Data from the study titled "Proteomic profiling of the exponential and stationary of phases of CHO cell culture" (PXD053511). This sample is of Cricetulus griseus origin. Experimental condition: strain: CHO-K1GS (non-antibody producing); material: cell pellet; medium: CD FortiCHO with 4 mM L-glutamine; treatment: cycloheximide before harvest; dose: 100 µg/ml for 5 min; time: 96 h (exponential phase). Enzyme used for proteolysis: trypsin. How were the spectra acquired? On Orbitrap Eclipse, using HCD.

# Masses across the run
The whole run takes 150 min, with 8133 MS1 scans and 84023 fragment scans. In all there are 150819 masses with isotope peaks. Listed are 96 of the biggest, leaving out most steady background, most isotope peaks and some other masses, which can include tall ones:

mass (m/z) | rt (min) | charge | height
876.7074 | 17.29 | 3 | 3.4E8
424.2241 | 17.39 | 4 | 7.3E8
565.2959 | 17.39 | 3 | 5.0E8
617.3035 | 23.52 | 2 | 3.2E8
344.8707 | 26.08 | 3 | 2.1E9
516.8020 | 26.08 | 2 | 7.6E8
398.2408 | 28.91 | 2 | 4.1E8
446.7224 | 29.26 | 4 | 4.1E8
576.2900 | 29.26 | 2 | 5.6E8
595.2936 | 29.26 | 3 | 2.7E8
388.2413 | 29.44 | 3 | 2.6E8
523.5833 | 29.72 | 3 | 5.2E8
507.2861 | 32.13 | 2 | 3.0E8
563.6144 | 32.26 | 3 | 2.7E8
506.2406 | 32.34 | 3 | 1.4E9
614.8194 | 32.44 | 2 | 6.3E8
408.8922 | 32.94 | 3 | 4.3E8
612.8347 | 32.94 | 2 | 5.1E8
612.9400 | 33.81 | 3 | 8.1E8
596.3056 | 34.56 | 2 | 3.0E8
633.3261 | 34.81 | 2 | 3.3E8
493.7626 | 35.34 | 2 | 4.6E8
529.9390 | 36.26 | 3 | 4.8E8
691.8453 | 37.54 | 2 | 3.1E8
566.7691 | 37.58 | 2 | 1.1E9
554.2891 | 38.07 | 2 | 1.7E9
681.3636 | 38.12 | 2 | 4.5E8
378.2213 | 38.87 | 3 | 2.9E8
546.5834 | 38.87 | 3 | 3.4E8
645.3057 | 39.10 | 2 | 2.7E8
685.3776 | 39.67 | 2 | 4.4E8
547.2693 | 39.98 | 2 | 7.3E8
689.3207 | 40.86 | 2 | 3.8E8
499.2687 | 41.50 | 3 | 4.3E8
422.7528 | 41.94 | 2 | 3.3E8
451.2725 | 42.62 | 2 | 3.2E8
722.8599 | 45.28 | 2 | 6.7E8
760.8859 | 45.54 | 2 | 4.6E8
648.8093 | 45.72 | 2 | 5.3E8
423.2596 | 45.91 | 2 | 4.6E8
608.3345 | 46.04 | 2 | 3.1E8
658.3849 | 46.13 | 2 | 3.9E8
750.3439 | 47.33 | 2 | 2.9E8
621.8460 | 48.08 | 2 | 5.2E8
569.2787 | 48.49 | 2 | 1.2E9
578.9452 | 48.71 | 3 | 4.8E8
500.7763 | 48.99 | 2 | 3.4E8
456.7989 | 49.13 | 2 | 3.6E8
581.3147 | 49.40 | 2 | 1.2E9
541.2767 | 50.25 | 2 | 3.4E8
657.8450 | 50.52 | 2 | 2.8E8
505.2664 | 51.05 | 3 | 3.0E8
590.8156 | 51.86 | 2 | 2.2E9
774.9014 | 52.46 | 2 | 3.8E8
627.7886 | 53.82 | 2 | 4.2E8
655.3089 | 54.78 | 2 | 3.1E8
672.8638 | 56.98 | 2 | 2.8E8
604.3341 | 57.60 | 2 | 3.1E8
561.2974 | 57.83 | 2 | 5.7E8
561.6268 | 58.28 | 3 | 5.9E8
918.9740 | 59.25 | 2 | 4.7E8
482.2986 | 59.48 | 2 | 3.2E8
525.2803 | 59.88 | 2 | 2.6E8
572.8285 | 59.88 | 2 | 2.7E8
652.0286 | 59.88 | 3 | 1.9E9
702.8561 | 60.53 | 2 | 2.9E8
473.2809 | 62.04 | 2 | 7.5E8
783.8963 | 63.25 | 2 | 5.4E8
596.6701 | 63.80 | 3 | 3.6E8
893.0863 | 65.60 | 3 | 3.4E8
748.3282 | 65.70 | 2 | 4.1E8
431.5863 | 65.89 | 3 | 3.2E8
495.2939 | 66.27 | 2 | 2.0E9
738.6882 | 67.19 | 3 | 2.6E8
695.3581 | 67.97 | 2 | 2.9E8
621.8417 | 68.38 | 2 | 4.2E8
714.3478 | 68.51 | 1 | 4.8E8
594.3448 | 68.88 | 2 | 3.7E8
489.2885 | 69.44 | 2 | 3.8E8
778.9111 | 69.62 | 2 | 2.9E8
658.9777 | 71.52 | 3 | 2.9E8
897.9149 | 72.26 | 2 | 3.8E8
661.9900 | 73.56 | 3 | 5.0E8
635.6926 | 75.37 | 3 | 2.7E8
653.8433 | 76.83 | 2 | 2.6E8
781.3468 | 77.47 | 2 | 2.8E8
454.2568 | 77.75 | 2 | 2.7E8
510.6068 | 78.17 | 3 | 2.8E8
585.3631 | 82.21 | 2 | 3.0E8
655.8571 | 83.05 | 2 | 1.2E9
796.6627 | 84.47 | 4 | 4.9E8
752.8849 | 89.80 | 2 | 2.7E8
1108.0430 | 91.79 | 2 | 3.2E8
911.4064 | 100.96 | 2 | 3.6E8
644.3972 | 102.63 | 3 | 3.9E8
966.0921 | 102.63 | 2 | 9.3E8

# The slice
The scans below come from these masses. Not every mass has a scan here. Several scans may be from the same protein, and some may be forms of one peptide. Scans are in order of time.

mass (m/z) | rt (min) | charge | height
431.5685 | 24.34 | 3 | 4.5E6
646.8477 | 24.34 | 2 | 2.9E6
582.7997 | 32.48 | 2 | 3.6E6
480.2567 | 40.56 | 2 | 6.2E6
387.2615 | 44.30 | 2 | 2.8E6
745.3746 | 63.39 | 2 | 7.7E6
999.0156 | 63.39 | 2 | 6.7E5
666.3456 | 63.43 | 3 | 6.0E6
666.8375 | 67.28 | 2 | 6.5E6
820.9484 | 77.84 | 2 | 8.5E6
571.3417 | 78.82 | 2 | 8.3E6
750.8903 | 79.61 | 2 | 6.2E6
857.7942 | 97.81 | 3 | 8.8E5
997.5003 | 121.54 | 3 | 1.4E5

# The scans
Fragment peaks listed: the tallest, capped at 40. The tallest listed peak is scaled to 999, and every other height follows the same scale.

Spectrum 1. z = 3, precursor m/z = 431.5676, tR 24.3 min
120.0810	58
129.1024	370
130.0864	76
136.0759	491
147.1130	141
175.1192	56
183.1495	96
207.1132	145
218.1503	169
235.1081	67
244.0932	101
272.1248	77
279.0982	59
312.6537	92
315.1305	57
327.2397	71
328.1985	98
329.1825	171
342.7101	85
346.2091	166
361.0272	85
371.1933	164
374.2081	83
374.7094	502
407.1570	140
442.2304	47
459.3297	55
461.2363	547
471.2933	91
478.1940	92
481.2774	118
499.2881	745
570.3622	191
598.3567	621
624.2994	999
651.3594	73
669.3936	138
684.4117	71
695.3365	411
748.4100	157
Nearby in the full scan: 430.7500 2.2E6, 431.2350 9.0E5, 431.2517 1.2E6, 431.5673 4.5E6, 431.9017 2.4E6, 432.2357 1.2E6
Proposed sequence: KVVGDVAYDQAK [0.99]
Fragment ions: y(1) = 147.1130 | y(2) = 218.1503 | y(3) = 346.2091 | y(4) = 461.2363 | y(5) = 624.2994 | y(5)^2+ = 312.6537 | y(6) = 695.3365 | b(3) = 327.2397 | b(5) = 499.2881 | b(6) = 598.3567 | b(7) = 669.3936 | y(1)-18 = 129.1024 | y(1)-17 = 130.0864 | y(3)-18 = 328.1985 | y(3)-17 = 329.1825 | b(5)-18 = 481.2774 | a(5) = 471.2933 | a(6) = 570.3622 | internal AY-28 = 207.1132 | internal AY = 235.1081 | internal DQ = 244.0932 | internal VGD = 272.1248 | internal YD = 279.0982 | internal DQA = 315.1305 | internal VVGD = 371.1933 | internal YDQ = 407.1570 | internal AYDQ = 478.1940 | imm(Y) = 136.0759

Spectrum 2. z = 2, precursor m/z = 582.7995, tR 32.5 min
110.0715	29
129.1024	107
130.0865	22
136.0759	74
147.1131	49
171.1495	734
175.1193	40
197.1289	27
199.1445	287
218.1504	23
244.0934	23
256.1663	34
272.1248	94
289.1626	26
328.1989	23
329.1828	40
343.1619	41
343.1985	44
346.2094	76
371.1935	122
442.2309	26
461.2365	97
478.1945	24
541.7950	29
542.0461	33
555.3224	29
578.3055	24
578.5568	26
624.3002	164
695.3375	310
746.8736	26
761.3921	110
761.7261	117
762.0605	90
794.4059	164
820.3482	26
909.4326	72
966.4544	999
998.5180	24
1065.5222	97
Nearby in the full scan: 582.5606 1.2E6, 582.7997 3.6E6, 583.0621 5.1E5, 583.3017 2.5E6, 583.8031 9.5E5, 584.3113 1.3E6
Relative to scan 1, the neutral mass is about 128.10 Da lighter. The peaks in common include scan 1's y(1), y(2), y(3), y(4), y(5) and y(6). Moved by the same mass: scan 1's b(3) to 199.1445 (b(2) here), b(5) to 371.1935 (b(4) here).
Proposed sequence: VVGDVAYDQAK [0.99]
Fragment ions: y(1) = 147.1131 | y(2) = 218.1504 | y(3) = 346.2094 | y(4) = 461.2365 | y(5) = 624.3002 | y(6) = 695.3375 | y(7) = 794.4059 | y(8) = 909.4326 | y(9) = 966.4544 | y(10) = 1065.5222 | b(2) = 199.1445 | b(3) = 256.1663 | b(4) = 371.1935 | y(1)-18 = 129.1024 | y(1)-17 = 130.0865 | y(3)-18 = 328.1989 | y(3)-17 = 329.1828 | a(2) = 171.1495 | a(4) = 343.1985 | internal DQ = 244.0934 | internal VGD = 272.1248 | internal GDVA = 343.1619 | internal AYDQ = 478.1945 | imm(Y) = 136.0759

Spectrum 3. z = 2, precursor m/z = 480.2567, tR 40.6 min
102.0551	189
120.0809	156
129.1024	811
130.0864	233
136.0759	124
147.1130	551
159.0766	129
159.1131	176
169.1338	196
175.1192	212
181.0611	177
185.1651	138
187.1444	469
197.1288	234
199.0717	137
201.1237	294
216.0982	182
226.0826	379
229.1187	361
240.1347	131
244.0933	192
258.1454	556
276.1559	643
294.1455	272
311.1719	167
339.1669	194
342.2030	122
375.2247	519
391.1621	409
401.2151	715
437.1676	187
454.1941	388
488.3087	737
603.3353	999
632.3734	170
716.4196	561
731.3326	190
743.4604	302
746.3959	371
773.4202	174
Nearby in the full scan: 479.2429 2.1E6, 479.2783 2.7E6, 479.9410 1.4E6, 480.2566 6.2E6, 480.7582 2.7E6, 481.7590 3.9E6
Proposed sequence: ENLDLVEK [0.99]
Fragment ions: y(1) = 147.1130 | y(2) = 276.1559 | y(3) = 375.2247 | y(4) = 488.3087 | y(5) = 603.3353 | y(6) = 716.4196 | b(2) = 244.0933 | y(1)-18 = 129.1024 | y(1)-17 = 130.0864 | y(2)-18 = 258.1454 | b(2)-18 = 226.0826 | b(3)-18 = 339.1669 | b(4)-18 = 454.1941 | a(1) = 102.0551 | a(2) = 216.0982 | internal LD-28 = 201.1237 | internal LD = 229.1187 | internal LDL = 342.2030

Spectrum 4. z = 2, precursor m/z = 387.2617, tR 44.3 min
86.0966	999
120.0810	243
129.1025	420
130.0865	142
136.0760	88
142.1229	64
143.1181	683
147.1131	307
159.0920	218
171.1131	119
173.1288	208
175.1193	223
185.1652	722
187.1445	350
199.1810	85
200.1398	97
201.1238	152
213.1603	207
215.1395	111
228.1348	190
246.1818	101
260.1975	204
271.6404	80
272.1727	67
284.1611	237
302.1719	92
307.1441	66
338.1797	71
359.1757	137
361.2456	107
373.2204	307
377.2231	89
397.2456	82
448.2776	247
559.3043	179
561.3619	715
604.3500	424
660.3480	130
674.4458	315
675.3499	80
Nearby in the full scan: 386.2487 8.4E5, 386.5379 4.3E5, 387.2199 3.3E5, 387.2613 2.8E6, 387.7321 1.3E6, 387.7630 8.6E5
Proposed sequence: VLLSTLK [0.98]
Fragment ions: y(1) = 147.1131 | y(2) = 260.1975 | y(3) = 361.2456 | y(4) = 448.2776 | y(5) = 561.3619 | y(6) = 674.4458 | b(2) = 213.1603 | y(1)-18 = 129.1025 | y(1)-17 = 130.0865 | a(2) = 185.1652 | internal LS-28 = 173.1288 | internal TL-28 = 187.1445 | internal LS = 201.1238 | internal TL = 215.1395 | internal LST-18 = 284.1611 | internal LST = 302.1719 | imm(L/I) = 86.0966

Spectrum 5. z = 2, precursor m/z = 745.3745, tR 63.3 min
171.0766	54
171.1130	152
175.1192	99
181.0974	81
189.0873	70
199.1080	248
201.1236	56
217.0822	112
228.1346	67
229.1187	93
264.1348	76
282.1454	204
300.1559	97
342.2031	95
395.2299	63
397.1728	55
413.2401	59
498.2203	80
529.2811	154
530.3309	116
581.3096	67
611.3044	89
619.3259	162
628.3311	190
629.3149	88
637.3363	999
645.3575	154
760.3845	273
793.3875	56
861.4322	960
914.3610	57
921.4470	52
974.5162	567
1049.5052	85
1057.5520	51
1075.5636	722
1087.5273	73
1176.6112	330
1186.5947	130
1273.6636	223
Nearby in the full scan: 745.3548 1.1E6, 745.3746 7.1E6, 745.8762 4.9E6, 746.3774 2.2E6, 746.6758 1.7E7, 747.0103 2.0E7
Proposed sequence: TDPTTLTDDEIIR [0.99]
Fragment ions: y(1) = 175.1192 | y(4) = 530.3309 | y(5) = 645.3575 | y(6) = 760.3845 | y(7) = 861.4322 | y(8) = 974.5162 | y(9) = 1075.5636 | y(10) = 1176.6112 | y(11) = 1273.6636 | y(11)^2+ = 637.3363 | b(2) = 217.0822 | b(6) = 629.3149 | y(5)-17 = 628.3311 | y(9)-18 = 1057.5520 | y(9)-18^2+ = 529.2811 | b(4)-18 = 397.1728 | b(5)-18 = 498.2203 | b(6)-18 = 611.3044 | a(2) = 189.0873 | internal PT-28 = 171.1130 | internal PT-18 = 181.0974 | internal PT = 199.1080 | internal PTT-18 = 282.1454 | internal PTT = 300.1559 | internal PTTL = 413.2401
Further peaks fit a co-eluting peptide: DLLVQQASQC(+57.02)LSK (2+, m/z 745.39): b(2) = 229.1187 | b(3) = 342.2031 | y(7) = 793.3875 | y(8) = 921.4470 | y(9) = 1049.5052

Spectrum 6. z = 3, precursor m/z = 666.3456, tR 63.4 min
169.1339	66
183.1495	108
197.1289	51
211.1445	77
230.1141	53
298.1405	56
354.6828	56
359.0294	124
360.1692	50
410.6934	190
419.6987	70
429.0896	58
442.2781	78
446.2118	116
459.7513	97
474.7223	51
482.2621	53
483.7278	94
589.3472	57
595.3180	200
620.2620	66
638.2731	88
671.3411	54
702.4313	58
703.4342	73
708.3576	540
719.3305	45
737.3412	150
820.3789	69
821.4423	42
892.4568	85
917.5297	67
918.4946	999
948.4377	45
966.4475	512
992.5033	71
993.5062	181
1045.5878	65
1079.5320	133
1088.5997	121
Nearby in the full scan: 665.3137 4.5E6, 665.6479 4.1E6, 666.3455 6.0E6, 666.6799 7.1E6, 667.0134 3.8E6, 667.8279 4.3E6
Proposed sequence: MHGGGPTVTAGLPLPEAYTK [0.90]
Fragment ions: y(4) = 482.2621 | y(6) = 708.3576 | y(6)^2+ = 354.6828 | y(7) = 821.4423 | y(8) = 918.4946 | y(8)^2+ = 459.7513 | y(10) = 1088.5997 | b(7) = 638.2731 | b(8) = 737.3412 | b(9)^2+ = 419.6987 | b(11) = 966.4475 | b(11)^2+ = 483.7278 | b(12) = 1079.5320 | b(7)-18 = 620.2620 | b(8)-18 = 719.3305 | b(8)-18^2+ = 360.1692 | b(9)-18 = 820.3789 | b(9)-18^2+ = 410.6934 | b(10)-18^2+ = 446.2118 | b(11)-18 = 948.4377 | b(11)-18^2+ = 474.7223 | internal LP-28 = 183.1495 | internal LP = 211.1445 | internal TAG = 230.1141 | internal PEA = 298.1405 | internal PLPEAY = 671.3411

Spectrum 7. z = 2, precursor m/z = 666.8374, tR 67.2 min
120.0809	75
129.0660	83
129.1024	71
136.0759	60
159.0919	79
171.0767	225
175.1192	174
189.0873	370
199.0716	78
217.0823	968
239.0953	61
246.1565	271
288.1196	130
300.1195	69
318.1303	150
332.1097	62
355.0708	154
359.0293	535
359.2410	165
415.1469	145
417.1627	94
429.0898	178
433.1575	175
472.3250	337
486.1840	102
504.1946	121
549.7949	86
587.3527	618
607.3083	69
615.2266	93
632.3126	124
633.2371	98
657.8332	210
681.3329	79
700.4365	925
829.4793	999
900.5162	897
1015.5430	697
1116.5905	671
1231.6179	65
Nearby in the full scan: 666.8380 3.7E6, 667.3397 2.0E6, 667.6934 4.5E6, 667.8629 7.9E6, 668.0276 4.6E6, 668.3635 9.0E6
Proposed sequence: TDTDAELDLIAR [0.99]
Fragment ions: y(1) = 175.1192 | y(2) = 246.1565 | y(3) = 359.2410 | y(4) = 472.3250 | y(5) = 587.3527 | y(6) = 700.4365 | y(7) = 829.4793 | y(8) = 900.5162 | y(9) = 1015.5430 | y(10) = 1116.5905 | y(11) = 1231.6179 | b(2) = 217.0823 | b(3) = 318.1303 | b(4) = 433.1575 | b(5) = 504.1946 | b(6) = 633.2371 | y(10)-18^2+ = 549.7949 | y(11)-18^2+ = 607.3083 | b(2)-18 = 199.0716 | b(3)-18 = 300.1195 | b(4)-18 = 415.1469 | b(5)-18 = 486.1840 | b(6)-18 = 615.2266 | a(2) = 189.0873 | p-18^2+ = 657.8332 | internal TDA = 288.1196 | internal DTD = 332.1097 | internal TDAE = 417.1627

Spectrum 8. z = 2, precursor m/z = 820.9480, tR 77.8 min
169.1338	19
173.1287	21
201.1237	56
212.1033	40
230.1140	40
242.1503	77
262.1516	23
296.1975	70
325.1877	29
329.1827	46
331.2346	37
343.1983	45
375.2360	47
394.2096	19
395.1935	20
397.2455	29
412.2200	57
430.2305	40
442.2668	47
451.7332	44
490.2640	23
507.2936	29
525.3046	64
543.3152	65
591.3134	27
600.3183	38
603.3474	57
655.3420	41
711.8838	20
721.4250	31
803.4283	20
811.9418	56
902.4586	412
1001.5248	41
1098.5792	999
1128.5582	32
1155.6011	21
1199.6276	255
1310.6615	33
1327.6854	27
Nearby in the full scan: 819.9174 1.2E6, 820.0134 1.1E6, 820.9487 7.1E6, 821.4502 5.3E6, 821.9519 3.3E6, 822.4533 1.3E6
Proposed sequence: LSLQTPVPSDIDISR [0.99]
Fragment ions: y(2) = 262.1516 | y(3) = 375.2360 | y(4) = 490.2640 | y(5) = 603.3474 | y(8) = 902.4586 | y(8)^2+ = 451.7332 | y(9) = 1001.5248 | y(10) = 1098.5792 | y(11) = 1199.6276 | y(11)^2+ = 600.3183 | y(12) = 1327.6854 | b(2) = 201.1237 | b(4) = 442.2668 | b(5) = 543.3152 | y(11)-18^2+ = 591.3134 | y(12)-17 = 1310.6615 | y(12)-18^2+ = 655.3420 | y(13)-18^2+ = 711.8838 | b(3)-18 = 296.1975 | b(5)-18 = 525.3046 | b(7)-18 = 721.4250 | a(2) = 173.1287 | p-18^2+ = 811.9418 | internal QT-18 = 212.1033 | internal QT = 230.1140 | internal LQ = 242.1503 | internal LQT-18 = 325.1877 | internal SLQ = 329.1827 | internal LQT = 343.1983 | internal SLQT = 430.2305

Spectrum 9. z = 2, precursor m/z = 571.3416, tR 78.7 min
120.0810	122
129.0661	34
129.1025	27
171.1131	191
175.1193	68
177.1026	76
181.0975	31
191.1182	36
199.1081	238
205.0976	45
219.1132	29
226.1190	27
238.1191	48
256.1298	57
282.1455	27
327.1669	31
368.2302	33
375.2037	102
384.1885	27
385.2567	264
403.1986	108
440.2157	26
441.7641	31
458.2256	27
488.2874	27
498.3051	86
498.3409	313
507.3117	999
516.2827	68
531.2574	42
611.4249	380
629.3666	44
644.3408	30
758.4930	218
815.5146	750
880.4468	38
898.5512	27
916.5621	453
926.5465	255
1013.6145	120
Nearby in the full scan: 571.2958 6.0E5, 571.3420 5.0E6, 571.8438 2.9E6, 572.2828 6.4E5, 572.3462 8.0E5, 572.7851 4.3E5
Proposed sequence: GAPTGFILPIR [0.99]
Fragment ions: y(1) = 175.1193 | y(3) = 385.2567 | y(4) = 498.3409 | y(5) = 611.4249 | y(6) = 758.4930 | y(7) = 815.5146 | y(8) = 916.5621 | y(9) = 1013.6145 | y(9)^2+ = 507.3117 | b(2) = 129.0661 | b(3) = 226.1190 | b(4) = 327.1669 | b(5) = 384.1885 | b(6) = 531.2574 | b(7) = 644.3408 | y(3)-17 = 368.2302 | y(8)-18 = 898.5512 | y(9)-18^2+ = 498.3051 | internal PT-28 = 171.1131 | internal GF-28 = 177.1026 | internal PT-18 = 181.0975 | internal PT = 199.1081 | internal GF = 205.0976 | internal PTG-18 = 238.1191 | internal PTG = 256.1298 | internal PTGF = 403.1986 | internal PTGFI = 516.2827 | internal PTGFIL = 629.3666 | imm(F) = 120.0810

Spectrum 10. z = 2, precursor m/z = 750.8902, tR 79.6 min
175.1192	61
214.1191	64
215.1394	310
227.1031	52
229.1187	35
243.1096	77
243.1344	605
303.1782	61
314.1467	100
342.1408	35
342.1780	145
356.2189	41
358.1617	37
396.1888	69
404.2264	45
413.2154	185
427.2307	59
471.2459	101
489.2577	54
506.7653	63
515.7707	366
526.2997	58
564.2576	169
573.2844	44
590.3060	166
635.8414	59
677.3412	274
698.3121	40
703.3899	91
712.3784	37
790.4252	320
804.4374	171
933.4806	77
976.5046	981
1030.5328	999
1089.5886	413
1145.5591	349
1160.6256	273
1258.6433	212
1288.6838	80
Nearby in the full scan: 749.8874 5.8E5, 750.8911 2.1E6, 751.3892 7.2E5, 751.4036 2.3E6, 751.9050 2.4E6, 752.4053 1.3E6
Proposed sequence: LEIDPETITWQR [0.99]
Fragment ions: y(1) = 175.1192 | y(2) = 303.1782 | y(3) = 489.2577 | y(4) = 590.3060 | y(5) = 703.3899 | y(6) = 804.4374 | y(7) = 933.4806 | y(8) = 1030.5328 | y(8)^2+ = 515.7707 | y(9) = 1145.5591 | y(9)^2+ = 573.2844 | y(10) = 1258.6433 | b(2) = 243.1344 | b(3) = 356.2189 | b(4) = 471.2459 | y(8)-18^2+ = 506.7653 | a(2) = 215.1394 | internal PE = 227.1031 | internal ID = 229.1187 | internal EID = 358.1617
Further peaks fit a co-eluting peptide: VNQAIWLLC(+57.02)TGAR (2+, m/z 751.40): b(2) = 214.1191 | b(3) = 342.1780 | y(4) = 404.2264 | b(4) = 413.2154 | b(5) = 526.2997 | y(5) = 564.2576 | y(6) = 677.3412 | b(6) = 712.3784 | y(7) = 790.4252 | y(8) = 976.5046 | y(9) = 1089.5886 | y(10) = 1160.6256 | y(11) = 1288.6838

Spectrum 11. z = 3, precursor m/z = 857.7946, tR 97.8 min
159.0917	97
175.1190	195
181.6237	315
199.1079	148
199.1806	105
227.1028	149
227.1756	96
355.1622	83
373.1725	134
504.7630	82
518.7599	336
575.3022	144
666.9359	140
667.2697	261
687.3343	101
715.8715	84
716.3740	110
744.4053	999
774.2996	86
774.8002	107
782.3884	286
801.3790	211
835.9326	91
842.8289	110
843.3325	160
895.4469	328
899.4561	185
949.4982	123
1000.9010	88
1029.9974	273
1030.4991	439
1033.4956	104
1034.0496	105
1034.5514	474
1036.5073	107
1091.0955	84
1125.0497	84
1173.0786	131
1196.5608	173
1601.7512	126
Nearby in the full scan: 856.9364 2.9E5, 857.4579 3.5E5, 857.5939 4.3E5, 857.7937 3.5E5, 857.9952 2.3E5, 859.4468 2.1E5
Proposed sequence: STTTIGLVQALGAHLNQNVFAC(+57.02)VR via the M+1 peak [0.35]; STTTIGLVQALGAHLNQN(+0.98)VFAC(+57.02)VR [0.10]; STTTIGLVQALGAHLN(+0.98)QNVFAC(+57.02)VR [0.05]
Fragment ions for the leading candidate: y(1) = 175.1190 | y(16)^2+ = 899.4561 | y(19)^2+ = 1034.0496 | b(4)-18 = 373.1725 | y(19)^2+ M+1 = 1034.5514

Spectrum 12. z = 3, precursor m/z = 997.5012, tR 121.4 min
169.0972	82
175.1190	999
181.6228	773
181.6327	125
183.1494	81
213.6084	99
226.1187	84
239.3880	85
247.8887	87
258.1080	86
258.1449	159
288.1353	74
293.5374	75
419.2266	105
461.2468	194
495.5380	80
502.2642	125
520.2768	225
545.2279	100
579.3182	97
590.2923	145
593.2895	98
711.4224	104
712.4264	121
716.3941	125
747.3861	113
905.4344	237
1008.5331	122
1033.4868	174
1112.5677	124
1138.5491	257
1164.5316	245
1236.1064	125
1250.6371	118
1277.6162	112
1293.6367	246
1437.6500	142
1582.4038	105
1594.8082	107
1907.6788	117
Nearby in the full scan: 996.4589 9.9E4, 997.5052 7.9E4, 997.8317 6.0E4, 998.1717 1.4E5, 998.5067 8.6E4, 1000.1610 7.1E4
Proposed sequence: ASFITPVPGGVGPMTVAMLMQS(+27.99)TVESAQR [0.25]; ASFITPVPGGVGPMTVAMLMQST(+27.99)VESAQR [0.15]
Fragment ions for the leading candidate: y(1) = 175.1190 | y(4) = 461.2468 | y(5) = 590.2923 | y(8) = 905.4344 | y(9) = 1033.4868 | y(10) = 1164.5316 | y(11) = 1277.6162 | y(24)^2+ = 1236.1064 | b(4) = 419.2266 | b(5) = 520.2768 | b(7) = 716.3941 | b(3)-18 = 288.1353 | b(5)-18 = 502.2642

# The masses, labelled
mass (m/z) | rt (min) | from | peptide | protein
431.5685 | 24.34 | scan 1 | KVVGDVAYDQAK | C-1-tetrahydrofolate synthase, cytoplasmic (A0A061HZ51)
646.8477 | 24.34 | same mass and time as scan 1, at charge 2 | KVVGDVAYDQAK | C-1-tetrahydrofolate synthase, cytoplasmic (A0A061HZ51)
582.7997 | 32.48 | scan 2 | VVGDVAYDQAK | C-1-tetrahydrofolate synthase, cytoplasmic (A0A061HZ51)
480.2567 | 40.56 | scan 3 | ENLDLVEK | C-1-tetrahydrofolate synthase, cytoplasmic (A0A061HZ51)
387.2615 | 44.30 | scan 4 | VLLSTLK | C-1-tetrahydrofolate synthase, cytoplasmic (A0A061HZ51)
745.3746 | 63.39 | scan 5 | TDPTTLTDDEIIR | C-1-tetrahydrofolate synthase, cytoplasmic (A0A061HZ51)
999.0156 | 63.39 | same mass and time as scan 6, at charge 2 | MHGGGPTVTAGLPLPEAYTK | C-1-tetrahydrofolate synthase, cytoplasmic (A0A061HZ51)
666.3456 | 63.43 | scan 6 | MHGGGPTVTAGLPLPEAYTK | C-1-tetrahydrofolate synthase, cytoplasmic (A0A061HZ51)
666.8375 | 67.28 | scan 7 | TDTDAELDLIAR | C-1-tetrahydrofolate synthase, cytoplasmic (A0A061HZ51)
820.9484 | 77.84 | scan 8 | LSLQTPVPSDIDISR | C-1-tetrahydrofolate synthase, cytoplasmic (A0A061HZ51)
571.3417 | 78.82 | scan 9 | GAPTGFILPIR | C-1-tetrahydrofolate synthase, cytoplasmic (A0A061HZ51)
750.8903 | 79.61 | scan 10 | LEIDPETITWQR | C-1-tetrahydrofolate synthase, cytoplasmic (A0A061HZ51)
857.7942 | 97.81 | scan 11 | STTTIGLVQALGAHLNQNVFAC(+57.02)VR via the M+1 peak (only a guess) | C-1-tetrahydrofolate synthase, cytoplasmic (A0A061HZ51), if the peptide is right
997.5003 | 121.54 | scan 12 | ASFITPVPGGVGPMTVAMLMQS(+27.99)TVESAQR (only a guess) | C-1-tetrahydrofolate synthase, cytoplasmic (A0A061HZ51), if the peptide is right

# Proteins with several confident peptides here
- Scans 1, 2, 3, 4, 5, 6, 7, 8, 9 and 10: 10 peptides of C-1-tetrahydrofolate synthase, cytoplasmic (H671_5g14786, A0A061HZ51). These scans cover residues 251-262, 310-324, 355-361, 517-529, 533-544, 718-745, 773-784 and 891-901 of its 947 residues. Scans 11 and 12 may belong here too.